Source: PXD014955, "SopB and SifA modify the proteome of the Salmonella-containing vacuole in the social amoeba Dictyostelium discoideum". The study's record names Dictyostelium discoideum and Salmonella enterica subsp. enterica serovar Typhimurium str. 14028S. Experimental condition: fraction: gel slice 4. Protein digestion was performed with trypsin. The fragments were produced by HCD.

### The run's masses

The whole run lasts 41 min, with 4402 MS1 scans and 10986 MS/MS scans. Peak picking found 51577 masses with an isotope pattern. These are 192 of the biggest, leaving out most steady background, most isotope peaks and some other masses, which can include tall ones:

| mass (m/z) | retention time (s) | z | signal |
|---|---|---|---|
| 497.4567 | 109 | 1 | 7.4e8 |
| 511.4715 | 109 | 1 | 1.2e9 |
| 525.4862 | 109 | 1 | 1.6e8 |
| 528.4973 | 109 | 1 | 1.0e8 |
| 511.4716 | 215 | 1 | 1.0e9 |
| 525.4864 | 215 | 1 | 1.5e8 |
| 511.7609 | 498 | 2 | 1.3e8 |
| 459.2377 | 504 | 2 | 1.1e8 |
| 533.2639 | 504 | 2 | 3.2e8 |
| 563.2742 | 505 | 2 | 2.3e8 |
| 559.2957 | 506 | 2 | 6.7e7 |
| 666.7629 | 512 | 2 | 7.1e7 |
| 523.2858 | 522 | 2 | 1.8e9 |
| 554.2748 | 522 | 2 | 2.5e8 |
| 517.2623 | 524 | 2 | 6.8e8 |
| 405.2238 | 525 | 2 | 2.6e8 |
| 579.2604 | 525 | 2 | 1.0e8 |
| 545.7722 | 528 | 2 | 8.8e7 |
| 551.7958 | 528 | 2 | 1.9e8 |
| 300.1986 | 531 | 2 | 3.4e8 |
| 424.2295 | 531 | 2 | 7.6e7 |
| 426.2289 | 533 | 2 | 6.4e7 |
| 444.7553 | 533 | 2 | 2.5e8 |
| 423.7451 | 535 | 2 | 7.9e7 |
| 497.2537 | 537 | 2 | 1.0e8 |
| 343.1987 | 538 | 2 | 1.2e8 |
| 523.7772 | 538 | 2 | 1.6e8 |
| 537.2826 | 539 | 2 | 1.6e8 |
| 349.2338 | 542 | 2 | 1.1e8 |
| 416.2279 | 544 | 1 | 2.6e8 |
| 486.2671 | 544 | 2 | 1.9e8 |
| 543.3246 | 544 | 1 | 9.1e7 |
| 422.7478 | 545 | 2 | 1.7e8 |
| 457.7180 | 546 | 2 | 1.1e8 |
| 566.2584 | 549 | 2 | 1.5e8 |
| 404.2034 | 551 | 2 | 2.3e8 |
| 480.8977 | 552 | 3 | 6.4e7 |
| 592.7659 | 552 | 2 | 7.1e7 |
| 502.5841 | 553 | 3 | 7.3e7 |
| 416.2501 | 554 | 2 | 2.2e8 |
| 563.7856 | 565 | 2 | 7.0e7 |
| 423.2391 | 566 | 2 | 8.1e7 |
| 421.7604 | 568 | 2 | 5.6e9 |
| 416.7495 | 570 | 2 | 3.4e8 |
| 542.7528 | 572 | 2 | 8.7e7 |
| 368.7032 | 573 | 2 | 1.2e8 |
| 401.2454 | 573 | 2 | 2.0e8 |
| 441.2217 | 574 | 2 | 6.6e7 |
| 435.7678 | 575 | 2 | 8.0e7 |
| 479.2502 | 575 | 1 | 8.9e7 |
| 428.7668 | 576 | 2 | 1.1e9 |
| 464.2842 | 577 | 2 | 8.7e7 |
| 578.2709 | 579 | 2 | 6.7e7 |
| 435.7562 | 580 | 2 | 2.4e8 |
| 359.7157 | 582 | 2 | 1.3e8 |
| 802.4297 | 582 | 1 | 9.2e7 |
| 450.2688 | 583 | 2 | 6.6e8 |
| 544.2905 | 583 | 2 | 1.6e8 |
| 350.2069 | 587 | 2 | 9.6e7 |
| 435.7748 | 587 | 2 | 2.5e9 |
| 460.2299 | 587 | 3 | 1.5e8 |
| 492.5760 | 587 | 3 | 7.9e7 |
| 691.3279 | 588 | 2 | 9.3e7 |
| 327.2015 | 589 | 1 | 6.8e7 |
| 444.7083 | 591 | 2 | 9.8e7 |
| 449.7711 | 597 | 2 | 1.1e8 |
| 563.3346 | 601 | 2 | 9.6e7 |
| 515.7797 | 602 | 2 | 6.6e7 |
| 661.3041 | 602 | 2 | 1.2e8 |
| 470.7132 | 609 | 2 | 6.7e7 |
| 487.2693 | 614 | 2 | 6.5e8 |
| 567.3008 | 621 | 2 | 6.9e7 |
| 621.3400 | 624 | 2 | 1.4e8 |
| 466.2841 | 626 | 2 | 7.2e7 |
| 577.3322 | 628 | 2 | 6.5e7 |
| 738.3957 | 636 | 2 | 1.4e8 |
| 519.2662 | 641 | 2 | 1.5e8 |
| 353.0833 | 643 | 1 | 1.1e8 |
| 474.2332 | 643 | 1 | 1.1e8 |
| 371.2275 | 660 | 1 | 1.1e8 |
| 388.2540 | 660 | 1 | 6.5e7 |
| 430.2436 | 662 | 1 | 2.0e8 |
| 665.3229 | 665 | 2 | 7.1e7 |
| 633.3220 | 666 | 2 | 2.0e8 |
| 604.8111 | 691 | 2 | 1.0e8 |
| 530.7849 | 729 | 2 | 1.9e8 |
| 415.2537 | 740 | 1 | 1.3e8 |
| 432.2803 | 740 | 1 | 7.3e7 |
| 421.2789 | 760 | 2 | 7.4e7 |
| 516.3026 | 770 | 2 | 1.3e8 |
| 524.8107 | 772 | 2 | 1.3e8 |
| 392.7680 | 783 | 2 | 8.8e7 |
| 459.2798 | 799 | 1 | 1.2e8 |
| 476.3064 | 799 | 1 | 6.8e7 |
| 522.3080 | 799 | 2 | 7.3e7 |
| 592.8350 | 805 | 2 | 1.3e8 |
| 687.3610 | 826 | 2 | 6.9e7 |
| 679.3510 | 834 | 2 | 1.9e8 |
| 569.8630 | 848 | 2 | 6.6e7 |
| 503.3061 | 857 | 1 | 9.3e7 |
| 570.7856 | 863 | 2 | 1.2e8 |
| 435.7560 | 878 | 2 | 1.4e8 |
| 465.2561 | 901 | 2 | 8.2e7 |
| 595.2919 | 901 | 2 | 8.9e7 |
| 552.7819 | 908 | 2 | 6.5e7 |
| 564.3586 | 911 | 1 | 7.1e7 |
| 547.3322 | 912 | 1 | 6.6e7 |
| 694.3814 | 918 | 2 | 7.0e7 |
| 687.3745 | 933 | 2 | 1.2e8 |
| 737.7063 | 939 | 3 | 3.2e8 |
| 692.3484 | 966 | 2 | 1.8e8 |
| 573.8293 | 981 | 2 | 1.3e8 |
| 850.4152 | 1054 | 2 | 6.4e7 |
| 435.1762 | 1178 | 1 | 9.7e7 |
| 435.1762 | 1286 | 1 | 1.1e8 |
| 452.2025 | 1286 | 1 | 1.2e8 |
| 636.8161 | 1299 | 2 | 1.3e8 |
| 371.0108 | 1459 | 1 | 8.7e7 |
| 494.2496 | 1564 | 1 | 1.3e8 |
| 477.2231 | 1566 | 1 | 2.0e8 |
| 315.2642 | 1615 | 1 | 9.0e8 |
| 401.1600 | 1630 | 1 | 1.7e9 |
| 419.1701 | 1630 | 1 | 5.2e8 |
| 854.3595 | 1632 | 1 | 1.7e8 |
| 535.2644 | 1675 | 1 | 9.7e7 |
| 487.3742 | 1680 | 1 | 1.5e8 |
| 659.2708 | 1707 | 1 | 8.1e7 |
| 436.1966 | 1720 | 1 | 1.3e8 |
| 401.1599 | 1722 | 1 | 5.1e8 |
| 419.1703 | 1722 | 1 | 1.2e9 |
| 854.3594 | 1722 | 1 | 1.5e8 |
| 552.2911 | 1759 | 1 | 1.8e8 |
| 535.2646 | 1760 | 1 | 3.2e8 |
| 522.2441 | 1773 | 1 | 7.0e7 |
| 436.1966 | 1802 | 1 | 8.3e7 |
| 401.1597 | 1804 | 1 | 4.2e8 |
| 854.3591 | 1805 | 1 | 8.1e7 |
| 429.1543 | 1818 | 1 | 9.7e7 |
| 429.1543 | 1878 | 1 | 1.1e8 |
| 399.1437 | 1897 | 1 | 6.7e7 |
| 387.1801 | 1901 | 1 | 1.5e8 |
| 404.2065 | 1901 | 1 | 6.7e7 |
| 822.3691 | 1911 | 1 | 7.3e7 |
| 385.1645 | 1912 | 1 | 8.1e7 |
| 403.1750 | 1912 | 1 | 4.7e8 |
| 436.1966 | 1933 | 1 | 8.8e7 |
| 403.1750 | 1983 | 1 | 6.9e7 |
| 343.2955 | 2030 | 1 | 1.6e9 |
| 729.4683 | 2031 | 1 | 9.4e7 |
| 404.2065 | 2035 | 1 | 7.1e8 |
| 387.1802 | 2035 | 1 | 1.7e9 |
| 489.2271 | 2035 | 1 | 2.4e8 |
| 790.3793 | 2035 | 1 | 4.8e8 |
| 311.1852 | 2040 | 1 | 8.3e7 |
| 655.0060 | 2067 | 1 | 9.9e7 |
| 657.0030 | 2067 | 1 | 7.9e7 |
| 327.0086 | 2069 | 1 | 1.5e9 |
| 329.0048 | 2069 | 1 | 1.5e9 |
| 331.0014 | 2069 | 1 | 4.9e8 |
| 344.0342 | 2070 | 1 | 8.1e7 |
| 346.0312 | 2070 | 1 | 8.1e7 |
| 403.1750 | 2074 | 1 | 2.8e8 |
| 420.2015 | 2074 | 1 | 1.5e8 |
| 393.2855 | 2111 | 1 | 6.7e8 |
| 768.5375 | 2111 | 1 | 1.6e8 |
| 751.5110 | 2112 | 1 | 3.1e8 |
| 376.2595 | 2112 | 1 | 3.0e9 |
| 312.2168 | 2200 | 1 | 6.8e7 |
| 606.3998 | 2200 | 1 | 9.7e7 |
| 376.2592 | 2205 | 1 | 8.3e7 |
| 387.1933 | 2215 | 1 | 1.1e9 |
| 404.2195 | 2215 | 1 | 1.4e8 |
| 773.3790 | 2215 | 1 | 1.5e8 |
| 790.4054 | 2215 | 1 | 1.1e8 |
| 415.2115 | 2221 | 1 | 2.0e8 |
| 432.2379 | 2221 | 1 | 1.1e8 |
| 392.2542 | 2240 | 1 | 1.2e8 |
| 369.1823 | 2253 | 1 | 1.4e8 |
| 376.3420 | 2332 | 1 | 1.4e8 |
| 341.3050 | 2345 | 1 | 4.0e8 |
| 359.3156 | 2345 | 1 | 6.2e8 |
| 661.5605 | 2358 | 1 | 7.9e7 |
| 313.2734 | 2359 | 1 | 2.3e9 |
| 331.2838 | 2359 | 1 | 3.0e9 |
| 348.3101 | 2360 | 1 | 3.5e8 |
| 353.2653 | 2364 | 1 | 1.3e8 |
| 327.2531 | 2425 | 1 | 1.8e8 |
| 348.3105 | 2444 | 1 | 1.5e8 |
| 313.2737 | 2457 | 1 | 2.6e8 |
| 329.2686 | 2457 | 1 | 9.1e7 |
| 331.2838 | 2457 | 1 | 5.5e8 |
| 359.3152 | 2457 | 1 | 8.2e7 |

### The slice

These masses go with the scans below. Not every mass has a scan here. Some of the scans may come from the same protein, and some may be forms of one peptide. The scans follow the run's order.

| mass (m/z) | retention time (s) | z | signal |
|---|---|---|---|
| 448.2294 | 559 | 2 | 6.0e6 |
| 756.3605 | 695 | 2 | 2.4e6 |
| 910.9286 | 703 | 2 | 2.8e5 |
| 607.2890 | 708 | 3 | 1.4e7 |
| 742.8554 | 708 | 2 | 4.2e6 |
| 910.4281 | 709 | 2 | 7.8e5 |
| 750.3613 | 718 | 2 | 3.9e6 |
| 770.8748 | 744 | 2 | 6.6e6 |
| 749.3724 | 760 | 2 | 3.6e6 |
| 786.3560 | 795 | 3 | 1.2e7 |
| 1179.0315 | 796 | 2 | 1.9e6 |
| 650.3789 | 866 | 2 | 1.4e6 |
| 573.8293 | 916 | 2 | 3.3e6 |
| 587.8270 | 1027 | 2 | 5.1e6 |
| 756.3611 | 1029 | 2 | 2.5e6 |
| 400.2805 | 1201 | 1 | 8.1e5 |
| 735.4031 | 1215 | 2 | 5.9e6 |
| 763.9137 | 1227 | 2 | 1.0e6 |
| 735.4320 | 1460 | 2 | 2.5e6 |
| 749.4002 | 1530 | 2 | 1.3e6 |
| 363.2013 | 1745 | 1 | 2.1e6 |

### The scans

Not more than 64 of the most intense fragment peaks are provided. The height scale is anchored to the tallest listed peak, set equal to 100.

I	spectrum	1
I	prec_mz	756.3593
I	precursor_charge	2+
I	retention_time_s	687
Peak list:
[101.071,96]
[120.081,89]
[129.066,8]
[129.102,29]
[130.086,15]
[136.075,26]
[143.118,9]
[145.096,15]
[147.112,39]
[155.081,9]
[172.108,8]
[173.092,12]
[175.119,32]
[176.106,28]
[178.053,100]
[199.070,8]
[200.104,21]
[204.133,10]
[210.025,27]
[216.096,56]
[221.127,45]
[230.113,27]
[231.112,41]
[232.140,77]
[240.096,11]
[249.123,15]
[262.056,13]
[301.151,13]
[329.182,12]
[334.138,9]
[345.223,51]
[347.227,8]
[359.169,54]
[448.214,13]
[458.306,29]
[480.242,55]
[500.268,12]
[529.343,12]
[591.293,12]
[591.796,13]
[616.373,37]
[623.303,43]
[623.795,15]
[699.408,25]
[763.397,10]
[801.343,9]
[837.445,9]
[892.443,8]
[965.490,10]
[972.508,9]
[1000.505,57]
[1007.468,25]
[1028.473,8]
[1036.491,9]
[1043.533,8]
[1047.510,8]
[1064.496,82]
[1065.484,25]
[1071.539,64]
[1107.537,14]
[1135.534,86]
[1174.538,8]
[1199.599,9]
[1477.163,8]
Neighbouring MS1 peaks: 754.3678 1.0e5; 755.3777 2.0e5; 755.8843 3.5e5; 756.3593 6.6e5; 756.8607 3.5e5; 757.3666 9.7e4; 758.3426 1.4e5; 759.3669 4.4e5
Identified fragments: 175.119 y1, 232.140 y2, 345.223 y3, 458.306 y4, 529.343 y5, 616.373 y6, 763.397 y7, 892.443 y8, 1007.468 y9, 1064.496 y10, 1135.534 y11, 249.123 b2, 448.214 b4, 699.408 y7-CH4SO, 1000.505 y10-CH4SO, 1071.539 y11-CH4SO, 1199.599 y12-CH4SO, 623.303 y12-H2O++, 623.795 y12-NH3++, 231.112 b2-H2O, 359.169 b3-H2O, 221.127 a2, 129.066 internal AG, 172.108 internal QA-CO, 200.104 internal QA, 230.113 internal TQ, 301.151 internal TQA, 101.071 immonium Q, 120.081 immonium F
Candidate: FTQAGS(fo)EM(ox)SALLGR
P(correct): 90%
Source protein: ATP synthase F(1) complex catalytic subunit beta, mitochondrial (atp5f1b, Q55CS9)

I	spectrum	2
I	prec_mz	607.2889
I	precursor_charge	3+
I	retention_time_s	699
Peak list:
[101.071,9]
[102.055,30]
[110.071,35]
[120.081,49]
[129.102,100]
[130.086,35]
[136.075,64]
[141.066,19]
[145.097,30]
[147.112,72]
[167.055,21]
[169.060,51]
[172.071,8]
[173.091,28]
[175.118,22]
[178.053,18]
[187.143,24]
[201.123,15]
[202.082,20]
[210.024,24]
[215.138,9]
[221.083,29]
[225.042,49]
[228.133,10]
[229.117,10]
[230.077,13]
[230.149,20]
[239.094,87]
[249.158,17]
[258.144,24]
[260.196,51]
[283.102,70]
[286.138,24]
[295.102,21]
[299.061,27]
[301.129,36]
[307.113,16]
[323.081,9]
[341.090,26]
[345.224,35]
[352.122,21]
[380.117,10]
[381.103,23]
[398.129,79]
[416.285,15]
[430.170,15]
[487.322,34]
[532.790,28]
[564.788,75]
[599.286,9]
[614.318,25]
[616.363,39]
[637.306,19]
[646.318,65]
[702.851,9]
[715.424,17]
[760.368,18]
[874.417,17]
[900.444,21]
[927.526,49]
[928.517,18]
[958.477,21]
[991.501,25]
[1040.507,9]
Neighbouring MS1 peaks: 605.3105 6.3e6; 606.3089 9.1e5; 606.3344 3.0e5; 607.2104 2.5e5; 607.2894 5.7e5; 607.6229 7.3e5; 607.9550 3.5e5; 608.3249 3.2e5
Identified fragments: 147.112 y1, 260.196 y2, 416.285 y4, 487.322 y5, 616.363 y6, 715.424 y7, 991.501 y9, 564.788 y10++, 646.318 y11++, 760.368 y13++, 129.102 y1-H2O, 130.086 y1-NH3, 532.790 y10-CH4SO++, 614.318 y11-CH4SO++, 637.306 y11-H2O++, 169.060 b2-H2O, 283.102 b3-H2O, 398.129 b4-H2O, 102.055 a1, 172.071 internal GN, 201.123 internal DL-CO, 202.082 internal ND-CO, 228.133 internal AGV, 229.117 internal DL, 230.077 internal ND, 301.129 internal YH, 430.170 internal YHE, 110.071 immonium H, 136.075 immonium Y
Candidate: EGNDLYHEM(ox)VEAGVIK
P(correct): 99%
Source protein: ATP synthase F(1) complex catalytic subunit beta, mitochondrial (atp5f1b, Q55CS9)

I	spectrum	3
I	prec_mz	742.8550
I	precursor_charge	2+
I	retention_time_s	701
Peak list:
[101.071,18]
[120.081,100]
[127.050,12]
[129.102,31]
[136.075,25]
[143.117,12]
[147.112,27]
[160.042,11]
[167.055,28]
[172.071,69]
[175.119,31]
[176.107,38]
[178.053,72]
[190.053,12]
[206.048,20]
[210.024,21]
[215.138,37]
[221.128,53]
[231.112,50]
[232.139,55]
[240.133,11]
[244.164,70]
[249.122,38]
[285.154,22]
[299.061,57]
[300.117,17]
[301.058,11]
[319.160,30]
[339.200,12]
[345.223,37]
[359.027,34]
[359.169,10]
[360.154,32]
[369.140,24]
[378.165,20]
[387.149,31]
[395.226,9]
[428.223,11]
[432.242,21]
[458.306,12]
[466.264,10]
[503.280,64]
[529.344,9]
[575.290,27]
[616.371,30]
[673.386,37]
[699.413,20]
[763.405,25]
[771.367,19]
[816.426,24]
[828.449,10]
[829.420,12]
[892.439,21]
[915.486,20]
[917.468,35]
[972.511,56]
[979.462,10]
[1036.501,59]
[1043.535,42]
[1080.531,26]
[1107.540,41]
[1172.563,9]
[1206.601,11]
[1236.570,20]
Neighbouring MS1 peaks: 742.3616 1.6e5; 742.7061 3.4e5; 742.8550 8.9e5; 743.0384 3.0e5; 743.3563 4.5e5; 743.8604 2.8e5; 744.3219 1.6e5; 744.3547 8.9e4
Against scan 1, this peptide measures about 27.01 Da lighter. Recurring here: that scan's y1, y2, y3, y4, y5, y6, y7 and y8.
Identified fragments: 175.119 y1, 232.139 y2, 345.223 y3, 458.306 y4, 529.344 y5, 616.371 y6, 763.405 y7, 892.439 y8, 1036.501 y10, 1107.540 y11, 1236.570 y12, 249.122 b2, 378.165 b3, 699.413 y7-CH4SO, 828.449 y8-CH4SO, 915.486 y9-CH4SO, 972.511 y10-CH4SO, 1043.535 y11-CH4SO, 231.112 b2-H2O, 360.154 b3-H2O, 221.128 a2, 120.081 immonium F
Candidate: FTQ(deam)AGSEM(ox)SALLGR
P(correct): 99%
Source protein: ATP synthase F(1) complex catalytic subunit beta, mitochondrial (atp5f1b, Q55CS9)

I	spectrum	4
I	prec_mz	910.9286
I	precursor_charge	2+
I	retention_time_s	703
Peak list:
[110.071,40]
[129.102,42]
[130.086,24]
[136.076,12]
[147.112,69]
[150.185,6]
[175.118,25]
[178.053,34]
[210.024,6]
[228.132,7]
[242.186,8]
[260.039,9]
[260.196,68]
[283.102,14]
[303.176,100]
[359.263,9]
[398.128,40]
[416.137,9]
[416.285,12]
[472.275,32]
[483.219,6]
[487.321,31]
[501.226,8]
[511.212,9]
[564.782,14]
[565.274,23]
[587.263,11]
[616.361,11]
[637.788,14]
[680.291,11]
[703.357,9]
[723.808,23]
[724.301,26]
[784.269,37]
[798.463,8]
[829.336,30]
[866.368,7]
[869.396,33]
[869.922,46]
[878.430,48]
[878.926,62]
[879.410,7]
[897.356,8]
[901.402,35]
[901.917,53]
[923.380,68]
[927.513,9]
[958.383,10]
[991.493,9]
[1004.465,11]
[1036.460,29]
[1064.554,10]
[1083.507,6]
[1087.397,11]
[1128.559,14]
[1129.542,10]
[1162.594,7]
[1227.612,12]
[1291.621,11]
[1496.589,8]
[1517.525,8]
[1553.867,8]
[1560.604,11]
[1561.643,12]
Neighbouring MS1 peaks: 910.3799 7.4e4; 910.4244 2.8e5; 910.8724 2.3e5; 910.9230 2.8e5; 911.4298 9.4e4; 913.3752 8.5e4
Identified fragments: 147.112 y1, 260.196 y2, 359.263 y3, 416.285 y4, 487.321 y5, 616.361 y6, 991.493 y9, 1128.559 y10, 564.782 y10++, 1291.621 y11, 416.137 b4, 829.336 b7, 958.383 b8, 129.102 y1-H2O, 130.086 y1-NH3, 242.186 y2-H2O, 798.463 y8-CH4SO, 927.513 y9-CH4SO, 283.102 b3-H2O, 398.128 b4-H2O, 511.212 b5-H2O, 1087.397 b9-H2O, 901.917 precursor-NH3++, 228.132 internal AGV, 110.071 immonium H, 136.076 immonium Y
Candidate: EGNDLYHEM(ox)VEAGVIK with an M+1 precursor
P(correct): 99%
Source protein: ATP synthase F(1) complex catalytic subunit beta, mitochondrial (atp5f1b, Q55CS9)

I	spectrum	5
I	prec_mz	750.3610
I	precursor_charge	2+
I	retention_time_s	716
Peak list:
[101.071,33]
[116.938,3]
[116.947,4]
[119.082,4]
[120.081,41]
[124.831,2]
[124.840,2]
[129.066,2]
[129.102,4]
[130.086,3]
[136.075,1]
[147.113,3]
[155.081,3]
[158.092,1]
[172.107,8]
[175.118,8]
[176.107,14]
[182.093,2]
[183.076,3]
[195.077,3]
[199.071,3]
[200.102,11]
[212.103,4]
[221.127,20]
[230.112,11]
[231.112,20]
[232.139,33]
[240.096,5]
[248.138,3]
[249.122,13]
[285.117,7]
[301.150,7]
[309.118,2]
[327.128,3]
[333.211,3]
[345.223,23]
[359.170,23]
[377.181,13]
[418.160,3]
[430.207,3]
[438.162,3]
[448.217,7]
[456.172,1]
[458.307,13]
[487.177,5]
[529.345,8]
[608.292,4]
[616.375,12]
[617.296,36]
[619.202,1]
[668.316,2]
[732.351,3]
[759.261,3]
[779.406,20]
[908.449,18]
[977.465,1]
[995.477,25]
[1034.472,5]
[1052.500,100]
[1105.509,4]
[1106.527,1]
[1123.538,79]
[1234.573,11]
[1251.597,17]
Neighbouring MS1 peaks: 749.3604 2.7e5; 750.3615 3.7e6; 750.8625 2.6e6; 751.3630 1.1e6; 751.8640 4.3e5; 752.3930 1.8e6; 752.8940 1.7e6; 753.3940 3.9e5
Against scan 1, this peptide measures about 12.00 Da lighter. The peaks in common include that scan's b2, b4, y1, y2, y3, y4, y5 and y6. Moved by the same mass: scan 1's y9 to 995.477, y10 to 1052.500, y11 to 1123.538.
Identified fragments: 175.118 y1, 232.139 y2, 345.223 y3, 458.307 y4, 529.345 y5, 616.375 y6, 779.406 y7, 908.449 y8, 995.477 y9, 1052.500 y10, 1123.538 y11, 1251.597 y12, 249.122 b2, 377.181 b3, 448.217 b4, 158.092 y1-NH3, 977.465 y9-H2O, 1234.573 y12-NH3, 617.296 y12-H2O++, 668.316 y13-NH3++, 231.112 b2-H2O, 359.170 b3-H2O, 430.207 b4-H2O, 221.127 a2, 129.066 internal AG, 172.107 internal QA-CO, 200.102 internal QA, 212.103 internal TQ-H2O, 230.112 internal TQ, 301.150 internal TQA, 101.071 immonium Q, 120.081 immonium F
Candidate: FTQAGSEM(diox)SALLGR
P(correct): 90%
Source protein: ATP synthase F(1) complex catalytic subunit beta, mitochondrial (atp5f1b, Q55CS9)

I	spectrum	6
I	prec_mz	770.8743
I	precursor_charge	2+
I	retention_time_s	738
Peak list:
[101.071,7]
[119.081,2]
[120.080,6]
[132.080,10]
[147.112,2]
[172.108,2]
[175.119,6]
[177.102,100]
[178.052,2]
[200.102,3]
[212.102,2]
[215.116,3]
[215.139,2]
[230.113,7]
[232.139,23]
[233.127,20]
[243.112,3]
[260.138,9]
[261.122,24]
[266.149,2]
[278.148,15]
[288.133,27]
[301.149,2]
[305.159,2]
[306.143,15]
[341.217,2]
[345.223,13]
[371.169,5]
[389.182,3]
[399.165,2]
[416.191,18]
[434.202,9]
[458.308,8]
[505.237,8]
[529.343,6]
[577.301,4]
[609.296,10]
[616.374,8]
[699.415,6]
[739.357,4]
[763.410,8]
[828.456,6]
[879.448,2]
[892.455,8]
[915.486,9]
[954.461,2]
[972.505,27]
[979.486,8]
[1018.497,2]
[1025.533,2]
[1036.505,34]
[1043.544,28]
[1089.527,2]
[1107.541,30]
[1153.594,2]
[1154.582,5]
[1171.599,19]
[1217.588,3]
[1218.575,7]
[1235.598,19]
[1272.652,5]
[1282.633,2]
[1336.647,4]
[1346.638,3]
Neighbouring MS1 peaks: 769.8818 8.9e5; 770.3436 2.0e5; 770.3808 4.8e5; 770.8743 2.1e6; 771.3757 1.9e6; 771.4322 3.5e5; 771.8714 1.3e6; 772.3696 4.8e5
Against scan 1, this peptide measures about 29.03 Da heavier. The peaks in common include that scan's y1, y2, y3, y4, y5, y6, y7 and y8. Moved by the same mass: scan 1's y9 to 1036.505 (y10 here).
Identified fragments: 175.119 y1, 232.139 y2, 345.223 y3, 458.308 y4, 529.343 y5, 616.374 y6, 763.410 y7, 892.455 y8, 979.486 y9, 1036.505 y10, 1107.541 y11, 1235.598 y12, 1336.647 y13, 306.143 b2, 434.202 b3, 505.237 b4, 215.116 y2-NH3, 699.415 y7-CH4SO, 828.456 y8-CH4SO, 915.486 y9-CH4SO, 972.505 y10-CH4SO, 1018.497 y10-H2O, 1043.544 y11-CH4SO, 1089.527 y11-H2O, 1171.599 y12-CH4SO, 1217.588 y12-H2O, 1218.575 y12-NH3, 609.296 y12-H2O++, 1272.652 y13-CH4SO, 288.133 b2-H2O, 416.191 b3-H2O, 177.102 a1, 278.148 a2, 172.108 internal QA-CO, 200.102 internal QA, 212.102 internal TQ-H2O, 230.113 internal TQ, 301.149 internal TQA, 101.071 immonium Q, 120.080 immonium F
Candidate: (cam)-FTQAGSEM(ox)SALLGR
P(correct): 85%
Source protein: ATP synthase F(1) complex catalytic subunit beta, mitochondrial (atp5f1b, Q55CS9)

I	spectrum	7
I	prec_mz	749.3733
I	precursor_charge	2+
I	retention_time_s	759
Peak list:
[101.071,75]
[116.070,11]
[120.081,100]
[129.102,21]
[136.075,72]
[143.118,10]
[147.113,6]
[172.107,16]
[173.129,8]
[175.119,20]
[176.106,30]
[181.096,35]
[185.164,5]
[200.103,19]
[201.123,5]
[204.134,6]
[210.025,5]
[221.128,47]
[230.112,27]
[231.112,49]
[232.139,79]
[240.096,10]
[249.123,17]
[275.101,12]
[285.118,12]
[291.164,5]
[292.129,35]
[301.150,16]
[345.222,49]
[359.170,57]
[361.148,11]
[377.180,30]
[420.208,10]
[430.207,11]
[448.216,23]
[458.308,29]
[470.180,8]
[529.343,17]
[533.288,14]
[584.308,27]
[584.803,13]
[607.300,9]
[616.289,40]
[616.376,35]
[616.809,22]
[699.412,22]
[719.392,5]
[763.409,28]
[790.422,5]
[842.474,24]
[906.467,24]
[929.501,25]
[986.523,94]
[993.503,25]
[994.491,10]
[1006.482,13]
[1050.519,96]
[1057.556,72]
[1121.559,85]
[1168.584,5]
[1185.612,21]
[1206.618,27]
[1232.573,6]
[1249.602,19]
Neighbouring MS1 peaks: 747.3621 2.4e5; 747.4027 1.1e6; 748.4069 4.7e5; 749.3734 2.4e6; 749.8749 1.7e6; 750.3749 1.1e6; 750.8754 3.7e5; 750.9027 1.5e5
Relative to scan 6, this peptide measures about 43.00 Da lighter. Shared peaks include scan 6's y1, y2, y3, y4, y5, y6 and y7. Moved by the same mass: scan 6's y10 to 993.503 (y9 here).
Identified fragments: 175.119 y1, 232.139 y2, 345.222 y3, 458.308 y4, 529.343 y5, 616.376 y6, 763.409 y7, 906.467 y8, 993.503 y9, 1050.519 y10, 1121.559 y11, 249.123 b2, 377.180 b3, 448.216 b4, 699.412 y7-CH4SO, 842.474 y8-CH4SO, 929.501 y9-CH4SO, 986.523 y10-CH4SO, 1057.556 y11-CH4SO, 1185.612 y12-CH4SO, 231.112 b2-H2O, 359.170 b3-H2O, 430.207 b4-H2O, 221.128 a2, 172.107 internal QA-CO, 200.103 internal QA, 230.112 internal TQ, 301.150 internal TQA, 101.071 immonium Q, 120.081 immonium F
Candidate: FTQAGSE(me)M(ox)SALLGR
P(correct): 90%
Source protein: ATP synthase F(1) complex catalytic subunit beta, mitochondrial (atp5f1b, Q55CS9)

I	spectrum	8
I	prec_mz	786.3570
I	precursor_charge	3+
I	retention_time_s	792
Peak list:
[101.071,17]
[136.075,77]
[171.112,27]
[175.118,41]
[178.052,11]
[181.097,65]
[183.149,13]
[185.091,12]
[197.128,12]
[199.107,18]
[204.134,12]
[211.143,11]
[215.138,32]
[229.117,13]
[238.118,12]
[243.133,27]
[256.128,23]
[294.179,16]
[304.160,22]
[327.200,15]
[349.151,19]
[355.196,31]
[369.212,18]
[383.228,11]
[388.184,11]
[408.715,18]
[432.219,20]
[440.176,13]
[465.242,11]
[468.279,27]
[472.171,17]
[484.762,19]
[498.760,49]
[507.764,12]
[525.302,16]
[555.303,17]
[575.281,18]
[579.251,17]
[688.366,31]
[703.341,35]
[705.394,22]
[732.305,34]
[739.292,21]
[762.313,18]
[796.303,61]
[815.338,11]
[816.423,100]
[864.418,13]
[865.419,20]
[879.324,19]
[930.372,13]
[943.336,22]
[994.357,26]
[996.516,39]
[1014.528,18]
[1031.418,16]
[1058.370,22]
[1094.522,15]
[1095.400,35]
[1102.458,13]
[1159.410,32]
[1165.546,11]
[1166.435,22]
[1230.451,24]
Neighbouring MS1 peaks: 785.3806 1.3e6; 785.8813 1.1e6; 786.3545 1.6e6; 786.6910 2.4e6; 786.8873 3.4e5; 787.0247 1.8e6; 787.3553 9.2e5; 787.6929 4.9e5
Identified fragments: 175.118 y1, 304.160 y2, 432.219 y3, 579.251 y4, 739.292 y5, 796.303 y6, 943.336 y7, 472.171 y7++, 1058.370 y8, 1159.410 y9, 1230.451 y10, 211.143 b2, 369.212 b4, 468.279 b5, 525.302 b6, 688.366 b7, 816.423 b8, 1014.528 b10, 732.305 y6-CH4SO, 440.176 y7-CH4SO++, 762.313 y13-H2O++, 996.516 b10-H2O, 183.149 a2, 171.112 internal AV, 181.097 internal PT-H2O, 185.091 internal PS, 197.128 internal TL-H2O, 199.107 internal PT, 215.138 internal TL, 238.118 internal PSA-H2O, 256.128 internal PSA, 349.151 internal GYQ, 355.196 internal PSAV, 383.228 internal PTLA, 575.281 internal PSAVGY, 101.071 immonium Q, 136.075 immonium Y
Candidate: IPSAVGYQPTLATDM(ox)GC(cam)M(ox)QER
P(correct): 98%
Source protein: ATP synthase F(1) complex catalytic subunit beta, mitochondrial (atp5f1b, Q55CS9)

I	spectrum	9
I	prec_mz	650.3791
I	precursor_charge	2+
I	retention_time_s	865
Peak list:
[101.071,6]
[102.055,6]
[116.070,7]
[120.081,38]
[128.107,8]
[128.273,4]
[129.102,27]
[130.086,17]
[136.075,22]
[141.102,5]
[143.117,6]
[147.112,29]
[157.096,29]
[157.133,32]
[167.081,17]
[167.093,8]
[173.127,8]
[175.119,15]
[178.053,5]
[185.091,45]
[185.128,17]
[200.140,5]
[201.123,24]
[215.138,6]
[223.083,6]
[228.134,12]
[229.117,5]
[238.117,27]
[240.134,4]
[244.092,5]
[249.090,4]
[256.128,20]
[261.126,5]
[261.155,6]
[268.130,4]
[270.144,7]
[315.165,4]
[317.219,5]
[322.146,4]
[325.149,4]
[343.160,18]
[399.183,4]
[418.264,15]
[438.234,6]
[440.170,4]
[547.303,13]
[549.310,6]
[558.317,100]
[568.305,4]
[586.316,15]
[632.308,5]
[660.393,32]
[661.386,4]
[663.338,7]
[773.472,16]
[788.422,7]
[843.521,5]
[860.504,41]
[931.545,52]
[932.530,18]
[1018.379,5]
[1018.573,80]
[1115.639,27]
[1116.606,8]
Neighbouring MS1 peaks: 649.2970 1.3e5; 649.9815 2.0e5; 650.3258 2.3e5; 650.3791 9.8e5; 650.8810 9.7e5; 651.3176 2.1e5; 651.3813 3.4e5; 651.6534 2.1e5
Identified fragments: 147.112 y1, 317.219 y3, 418.264 y4, 547.303 y5, 660.393 y6, 773.472 y7, 860.504 y8, 931.545 y9, 1018.573 y10, 1115.639 y11, 558.317 y11++, 185.128 b2, 129.102 y1-H2O, 130.086 y1-NH3, 549.310 y11-H2O++, 157.133 a2, 157.096 internal PS-CO, 167.081 internal PS-H2O, 173.127 internal SI-CO, 185.091 internal PS, 201.123 internal SI, 238.117 internal APS-H2O, 256.128 internal APS, 343.160 internal PSAS, 102.055 immonium E
Candidate: LAPSASILETGIK
P(correct): 99%
Source protein: ATP synthase F(1) complex catalytic subunit beta, mitochondrial (atp5f1b, Q55CS9)

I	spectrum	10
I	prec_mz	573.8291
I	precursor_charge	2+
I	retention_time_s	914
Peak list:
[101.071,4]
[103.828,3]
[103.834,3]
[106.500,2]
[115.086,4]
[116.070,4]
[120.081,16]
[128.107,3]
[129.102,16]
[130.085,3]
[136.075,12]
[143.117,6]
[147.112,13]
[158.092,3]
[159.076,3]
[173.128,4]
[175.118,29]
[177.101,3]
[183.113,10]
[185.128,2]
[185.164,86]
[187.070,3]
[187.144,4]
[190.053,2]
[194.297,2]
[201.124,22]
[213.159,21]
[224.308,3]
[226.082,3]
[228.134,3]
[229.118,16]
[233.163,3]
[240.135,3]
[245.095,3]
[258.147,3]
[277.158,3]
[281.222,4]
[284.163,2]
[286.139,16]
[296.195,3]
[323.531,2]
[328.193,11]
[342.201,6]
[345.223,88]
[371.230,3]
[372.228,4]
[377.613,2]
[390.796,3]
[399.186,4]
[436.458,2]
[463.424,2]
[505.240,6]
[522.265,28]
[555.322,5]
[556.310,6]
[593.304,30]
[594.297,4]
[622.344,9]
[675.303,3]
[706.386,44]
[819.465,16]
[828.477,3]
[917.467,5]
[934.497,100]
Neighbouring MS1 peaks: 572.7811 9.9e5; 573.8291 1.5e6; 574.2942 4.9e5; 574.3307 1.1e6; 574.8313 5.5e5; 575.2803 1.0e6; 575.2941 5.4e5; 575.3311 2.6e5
Identified fragments: 175.118 y1, 522.265 y4, 593.304 y5, 706.386 y6, 819.465 y7, 934.497 y8, 213.159 b2, 158.092 y1-NH3, 505.240 y4-NH3, 917.467 y8-NH3, 185.164 a2, 185.128 internal LA, 201.124 internal ID-CO, 229.118 internal ID, 342.201 internal IDL, 136.075 immonium Y
Candidate: VIDLLAPYSR
P(correct): 99%
Source protein: ATP synthase F(1) complex catalytic subunit beta, mitochondrial (atp5f1b, Q55CS9)

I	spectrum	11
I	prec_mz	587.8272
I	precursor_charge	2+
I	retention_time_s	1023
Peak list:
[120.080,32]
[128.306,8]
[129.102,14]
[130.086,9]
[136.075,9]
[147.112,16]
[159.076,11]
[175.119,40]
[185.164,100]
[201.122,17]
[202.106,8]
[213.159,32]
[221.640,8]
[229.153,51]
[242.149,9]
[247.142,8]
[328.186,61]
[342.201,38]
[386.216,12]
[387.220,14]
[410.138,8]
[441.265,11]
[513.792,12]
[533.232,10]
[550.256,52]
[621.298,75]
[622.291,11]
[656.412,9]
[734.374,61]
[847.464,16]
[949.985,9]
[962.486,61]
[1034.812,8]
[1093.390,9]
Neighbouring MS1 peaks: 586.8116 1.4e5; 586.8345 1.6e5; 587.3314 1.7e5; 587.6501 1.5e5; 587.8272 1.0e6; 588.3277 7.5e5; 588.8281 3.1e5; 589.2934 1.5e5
Against scan 10, the neutral mass is about 28.00 Da heavier. Recurring here: scan 10's b2 and y1. Moved by the same mass: that scan's y4 to 550.256, y5 to 621.298, y6 to 734.374, y7 to 847.464, y8 to 962.486.
Identified fragments: 175.119 y1, 550.256 y4, 621.298 y5, 734.374 y6, 847.464 y7, 962.486 y8, 213.159 b2, 328.186 b3, 441.265 b4, 533.232 y4-NH3, 185.164 a2, 342.201 internal IDL, 136.075 immonium Y
Candidate: VIDLLAPYS(fo)R
P(correct): 85%
Source protein: ATP synthase F(1) complex catalytic subunit beta, mitochondrial (atp5f1b, Q55CS9)

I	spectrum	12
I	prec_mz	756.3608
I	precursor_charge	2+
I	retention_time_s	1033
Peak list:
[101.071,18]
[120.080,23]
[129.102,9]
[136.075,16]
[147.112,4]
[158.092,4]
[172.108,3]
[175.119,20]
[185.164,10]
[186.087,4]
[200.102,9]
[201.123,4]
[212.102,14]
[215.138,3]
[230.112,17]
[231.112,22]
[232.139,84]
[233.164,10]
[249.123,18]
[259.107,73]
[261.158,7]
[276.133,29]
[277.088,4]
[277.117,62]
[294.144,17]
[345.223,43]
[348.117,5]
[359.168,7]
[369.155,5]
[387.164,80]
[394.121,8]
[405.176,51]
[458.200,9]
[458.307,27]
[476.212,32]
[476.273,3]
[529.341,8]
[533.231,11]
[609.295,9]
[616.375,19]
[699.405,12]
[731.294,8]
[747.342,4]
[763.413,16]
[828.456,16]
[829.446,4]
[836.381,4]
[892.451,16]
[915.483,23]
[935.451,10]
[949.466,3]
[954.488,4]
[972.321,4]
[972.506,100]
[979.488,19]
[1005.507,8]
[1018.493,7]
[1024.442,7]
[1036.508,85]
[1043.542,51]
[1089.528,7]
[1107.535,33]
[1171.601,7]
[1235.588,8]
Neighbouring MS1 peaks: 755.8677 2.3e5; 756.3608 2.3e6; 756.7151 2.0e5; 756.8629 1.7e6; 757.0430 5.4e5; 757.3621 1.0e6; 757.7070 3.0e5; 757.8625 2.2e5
Same precursor as scan 1, but 6 min later. A modification may sit on another residue here, which would move the fragments between the two sites. Shared peaks include scan 1's y1, y2, y3, y4, y5, y6, y7 and y8.
Identified fragments: 175.119 y1, 232.139 y2, 345.223 y3, 458.307 y4, 529.341 y5, 616.375 y6, 763.413 y7, 892.451 y8, 979.488 y9, 1036.508 y10, 1107.535 y11, 1235.588 y12, 277.117 b2, 405.176 b3, 476.212 b4, 533.231 b5, 158.092 y1-NH3, 828.456 y8-CH4SO, 915.483 y9-CH4SO, 972.506 y10-CH4SO, 1018.493 y10-H2O, 1043.542 y11-CH4SO, 1089.528 y11-H2O, 1171.601 y12-CH4SO, 609.295 y12-H2O++, 259.107 b2-H2O, 387.164 b3-H2O, 458.200 b4-H2O, 731.294 b7-H2O, 249.123 a2, 747.342 precursor-H2O++, 172.108 internal QA-CO, 200.102 internal QA, 212.102 internal TQ-H2O, 230.112 internal TQ, 101.071 immonium Q, 120.080 immonium F
Candidate: (fo)-FTQAGSEM(ox)SALLGR
P(correct): 80%
Close rivals: FT(fo)QAGSEM(ox)SALLGR 10%
Source protein: ATP synthase F(1) complex catalytic subunit beta, mitochondrial (atp5f1b, Q55CS9)

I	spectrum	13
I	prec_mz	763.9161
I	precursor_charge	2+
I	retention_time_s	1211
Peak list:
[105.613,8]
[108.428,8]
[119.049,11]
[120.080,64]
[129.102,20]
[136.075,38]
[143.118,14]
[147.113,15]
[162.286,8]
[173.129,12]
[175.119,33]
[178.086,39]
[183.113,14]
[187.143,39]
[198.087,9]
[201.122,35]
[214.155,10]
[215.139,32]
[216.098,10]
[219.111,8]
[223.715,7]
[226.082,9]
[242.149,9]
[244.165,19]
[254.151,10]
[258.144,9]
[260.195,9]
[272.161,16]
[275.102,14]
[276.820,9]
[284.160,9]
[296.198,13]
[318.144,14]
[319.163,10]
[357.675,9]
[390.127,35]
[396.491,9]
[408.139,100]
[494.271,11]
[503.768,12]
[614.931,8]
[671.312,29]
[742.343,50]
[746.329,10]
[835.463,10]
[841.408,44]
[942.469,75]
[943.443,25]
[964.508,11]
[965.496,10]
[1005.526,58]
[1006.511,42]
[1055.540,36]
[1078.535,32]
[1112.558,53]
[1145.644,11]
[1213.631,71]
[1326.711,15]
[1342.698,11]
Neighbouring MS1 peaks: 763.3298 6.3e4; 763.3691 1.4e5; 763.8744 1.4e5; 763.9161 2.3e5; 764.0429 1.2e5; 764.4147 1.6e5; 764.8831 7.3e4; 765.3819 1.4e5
Identified fragments: 175.119 y1, 671.312 y4, 742.343 y5, 841.408 y6, 942.469 y7, 1055.540 y8, 1112.558 y9, 1213.631 y10, 1326.711 y11, 201.122 b2, 183.113 b2-H2O, 296.198 b3-H2O, 173.129 a2, 187.143 internal TL-CO, 215.139 internal TL, 254.151 internal LTG-H2O, 272.161 internal LTG, 120.080 immonium F, 136.075 immonium Y
Candidate: VTLTGLTVAE(cam)YFR
P(correct): 70%
Source protein: ATP synthase F(1) complex catalytic subunit beta, mitochondrial (atp5f1b, Q55CS9), if the peptide is right

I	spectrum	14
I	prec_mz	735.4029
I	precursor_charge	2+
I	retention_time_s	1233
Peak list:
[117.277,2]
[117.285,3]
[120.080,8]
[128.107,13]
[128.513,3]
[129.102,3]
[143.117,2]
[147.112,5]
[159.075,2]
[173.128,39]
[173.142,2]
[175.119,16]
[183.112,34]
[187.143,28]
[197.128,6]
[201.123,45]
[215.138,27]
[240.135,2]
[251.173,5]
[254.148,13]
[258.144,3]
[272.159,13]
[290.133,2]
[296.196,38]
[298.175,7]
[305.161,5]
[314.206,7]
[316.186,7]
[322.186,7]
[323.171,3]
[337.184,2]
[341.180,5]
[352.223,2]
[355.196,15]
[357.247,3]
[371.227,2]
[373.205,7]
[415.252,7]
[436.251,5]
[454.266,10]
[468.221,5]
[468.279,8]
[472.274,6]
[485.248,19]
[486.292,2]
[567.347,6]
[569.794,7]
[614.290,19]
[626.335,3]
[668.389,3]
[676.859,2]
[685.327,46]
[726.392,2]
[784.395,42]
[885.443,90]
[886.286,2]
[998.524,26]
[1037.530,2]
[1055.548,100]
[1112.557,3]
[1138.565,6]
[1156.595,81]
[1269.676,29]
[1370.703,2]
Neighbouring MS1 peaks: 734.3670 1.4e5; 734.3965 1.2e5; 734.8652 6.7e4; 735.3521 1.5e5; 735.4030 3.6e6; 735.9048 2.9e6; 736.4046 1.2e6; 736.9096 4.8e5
Identified fragments: 175.119 y1, 322.186 y2, 485.248 y3, 614.290 y4, 685.327 y5, 784.395 y6, 885.443 y7, 998.524 y8, 1055.548 y9, 1156.595 y10, 1269.676 y11, 201.123 b2, 314.206 b3, 415.252 b4, 472.274 b5, 305.161 y2-NH3, 468.221 y3-NH3, 1037.530 y9-H2O, 569.794 y10-H2O++, 626.335 y11-H2O++, 676.859 y12-H2O++, 183.112 b2-H2O, 296.196 b3-H2O, 454.266 b5-H2O, 567.347 b6-H2O, 668.389 b7-H2O, 173.128 a2, 726.392 precursor-H2O++, 159.075 internal TG, 187.143 internal TL-CO, 197.128 internal TL-H2O, 215.138 internal TL, 254.148 internal LTG-H2O, 272.159 internal LTG, 298.175 internal TLT-H2O, 316.186 internal TLT, 371.227 internal GLTV, 373.205 internal TLTG, 120.080 immonium F
Candidate: VTLTGLTVAEYFR
P(correct): 99%
Source protein: ATP synthase F(1) complex catalytic subunit beta, mitochondrial (atp5f1b, Q55CS9)

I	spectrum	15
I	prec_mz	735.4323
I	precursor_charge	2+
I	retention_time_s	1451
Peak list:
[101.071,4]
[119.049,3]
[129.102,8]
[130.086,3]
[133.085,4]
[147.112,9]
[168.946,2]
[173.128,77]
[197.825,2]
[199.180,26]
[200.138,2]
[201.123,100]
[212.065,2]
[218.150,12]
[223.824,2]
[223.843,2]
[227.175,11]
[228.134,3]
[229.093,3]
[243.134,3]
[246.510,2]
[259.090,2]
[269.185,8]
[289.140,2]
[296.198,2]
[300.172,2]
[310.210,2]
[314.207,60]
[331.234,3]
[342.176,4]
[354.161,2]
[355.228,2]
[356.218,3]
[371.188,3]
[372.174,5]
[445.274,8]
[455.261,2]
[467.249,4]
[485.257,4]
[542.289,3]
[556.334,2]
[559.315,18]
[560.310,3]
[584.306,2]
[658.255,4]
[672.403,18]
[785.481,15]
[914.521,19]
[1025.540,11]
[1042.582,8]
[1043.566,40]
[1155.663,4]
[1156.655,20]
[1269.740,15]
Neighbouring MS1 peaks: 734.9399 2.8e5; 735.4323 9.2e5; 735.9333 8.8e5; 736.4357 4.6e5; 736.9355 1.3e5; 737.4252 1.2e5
Identified fragments: 147.112 y1, 218.150 y2, 331.234 y3, 445.274 y4, 559.315 y5, 672.403 y6, 785.481 y7, 914.521 y8, 1043.566 y9, 1156.655 y10, 1269.740 y11, 201.123 b2, 314.207 b3, 556.334 b5, 129.102 y1-H2O, 130.086 y1-NH3, 200.138 y2-H2O, 542.289 y5-NH3, 296.198 b3-H2O, 173.128 a2, 199.180 internal LI-CO, 227.175 internal LI, 228.134 internal IN, 229.093 internal NN, 243.134 internal IQ(deam), 259.090 internal Q(deam)E, 342.176 internal INN, 356.218 internal LIQ(deam), 372.174 internal IQ(deam)E, 455.261 internal LINN, 485.257 internal LIQ(deam)E
Candidate: TVLIQ(deam)ELINNIAK
P(correct): 99%
Source protein: ATP synthase F(1) complex catalytic subunit beta, mitochondrial (atp5f1b, Q55CS9)

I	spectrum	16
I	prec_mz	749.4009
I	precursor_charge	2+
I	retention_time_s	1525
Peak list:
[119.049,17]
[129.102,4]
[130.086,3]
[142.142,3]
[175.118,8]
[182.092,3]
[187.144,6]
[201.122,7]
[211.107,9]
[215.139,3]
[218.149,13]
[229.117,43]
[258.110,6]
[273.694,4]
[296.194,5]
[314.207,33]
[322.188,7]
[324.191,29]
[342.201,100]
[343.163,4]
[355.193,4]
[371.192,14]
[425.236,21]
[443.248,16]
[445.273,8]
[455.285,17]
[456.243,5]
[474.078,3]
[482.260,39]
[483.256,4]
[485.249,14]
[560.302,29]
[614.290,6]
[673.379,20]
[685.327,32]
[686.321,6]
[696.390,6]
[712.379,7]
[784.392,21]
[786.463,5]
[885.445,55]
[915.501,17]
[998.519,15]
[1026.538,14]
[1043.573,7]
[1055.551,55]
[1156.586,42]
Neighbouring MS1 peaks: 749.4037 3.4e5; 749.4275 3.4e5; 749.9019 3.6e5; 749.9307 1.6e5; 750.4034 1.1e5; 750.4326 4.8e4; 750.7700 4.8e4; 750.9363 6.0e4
Relative to scan 14, this peptide measures about 28.00 Da heavier. Shared peaks include that scan's y3, y4, y5, y6, y7, y8, y9 and y10. Shifted by that mass: scan 14's b2 to 229.117, b3 to 342.201, b4 to 443.248.
Identified fragments: 175.118 y1, 322.188 y2, 485.249 y3, 614.290 y4, 685.327 y5, 784.392 y6, 885.445 y7, 998.519 y8, 1055.551 y9, 1156.586 y10, 229.117 b2, 342.201 b3, 443.248 b4, 211.107 b2-H2O, 324.191 b3-H2O, 425.236 b4-H2O, 482.260 b5-H2O, 696.390 b7-H2O, 201.122 a2, 314.207 a3, 187.144 internal TL-CO, 215.139 internal TL
Candidate: (fo)-VTLTGLTVAEYFR
P(correct): 85%
Source protein: ATP synthase F(1) complex catalytic subunit beta, mitochondrial (atp5f1b, Q55CS9)

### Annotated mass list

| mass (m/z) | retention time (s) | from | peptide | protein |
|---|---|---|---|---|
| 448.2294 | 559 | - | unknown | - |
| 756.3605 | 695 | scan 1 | FTQAGS(fo)EM(ox)SALLGR | atp5f1b |
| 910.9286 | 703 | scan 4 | EGNDLYHEM(ox)VEAGVIK with an M+1 precursor | atp5f1b |
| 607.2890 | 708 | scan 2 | EGNDLYHEM(ox)VEAGVIK | atp5f1b |
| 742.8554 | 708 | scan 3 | FTQ(deam)AGSEM(ox)SALLGR | atp5f1b |
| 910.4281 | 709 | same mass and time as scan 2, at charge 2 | EGNDLYHEM(ox)VEAGVIK | atp5f1b |
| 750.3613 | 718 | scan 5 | FTQAGSEM(diox)SALLGR | atp5f1b |
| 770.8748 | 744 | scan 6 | (cam)-FTQAGSEM(ox)SALLGR | atp5f1b |
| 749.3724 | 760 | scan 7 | FTQAGSE(me)M(ox)SALLGR | atp5f1b |
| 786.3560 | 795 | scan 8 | IPSAVGYQPTLATDM(ox)GC(cam)M(ox)QER | atp5f1b |
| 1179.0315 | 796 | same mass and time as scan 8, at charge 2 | IPSAVGYQPTLATDM(ox)GC(cam)M(ox)QER | atp5f1b |
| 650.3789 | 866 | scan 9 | LAPSASILETGIK | atp5f1b |
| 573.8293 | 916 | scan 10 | VIDLLAPYSR | atp5f1b |
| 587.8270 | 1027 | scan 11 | VIDLLAPYS(fo)R | atp5f1b |
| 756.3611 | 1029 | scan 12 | (fo)-FTQAGSEM(ox)SALLGR (site uncertain) | atp5f1b |
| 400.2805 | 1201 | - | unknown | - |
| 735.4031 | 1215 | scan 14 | VTLTGLTVAEYFR | atp5f1b |
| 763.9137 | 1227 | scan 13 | VTLTGLTVAE(cam)YFR (uncertain) | atp5f1b, if the peptide is right |
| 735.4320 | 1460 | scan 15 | TVLIQ(deam)ELINNIAK | atp5f1b |
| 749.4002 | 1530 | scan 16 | (fo)-VTLTGLTVAEYFR | atp5f1b |
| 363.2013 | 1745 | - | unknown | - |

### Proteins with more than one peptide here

- Scans 1, 2, 3, 4, 5, 6, 7, 8, 9, 10, 11, 12, 14, 15 and 16: 7 peptides of ATP synthase F(1) complex catalytic subunit beta, mitochondrial (atp5f1b, Q55CS9). These scans cover residues 226-248, 263-275, 292-307, 332-344 and 361-395 of its 651 residues. Scan 13 may belong here too.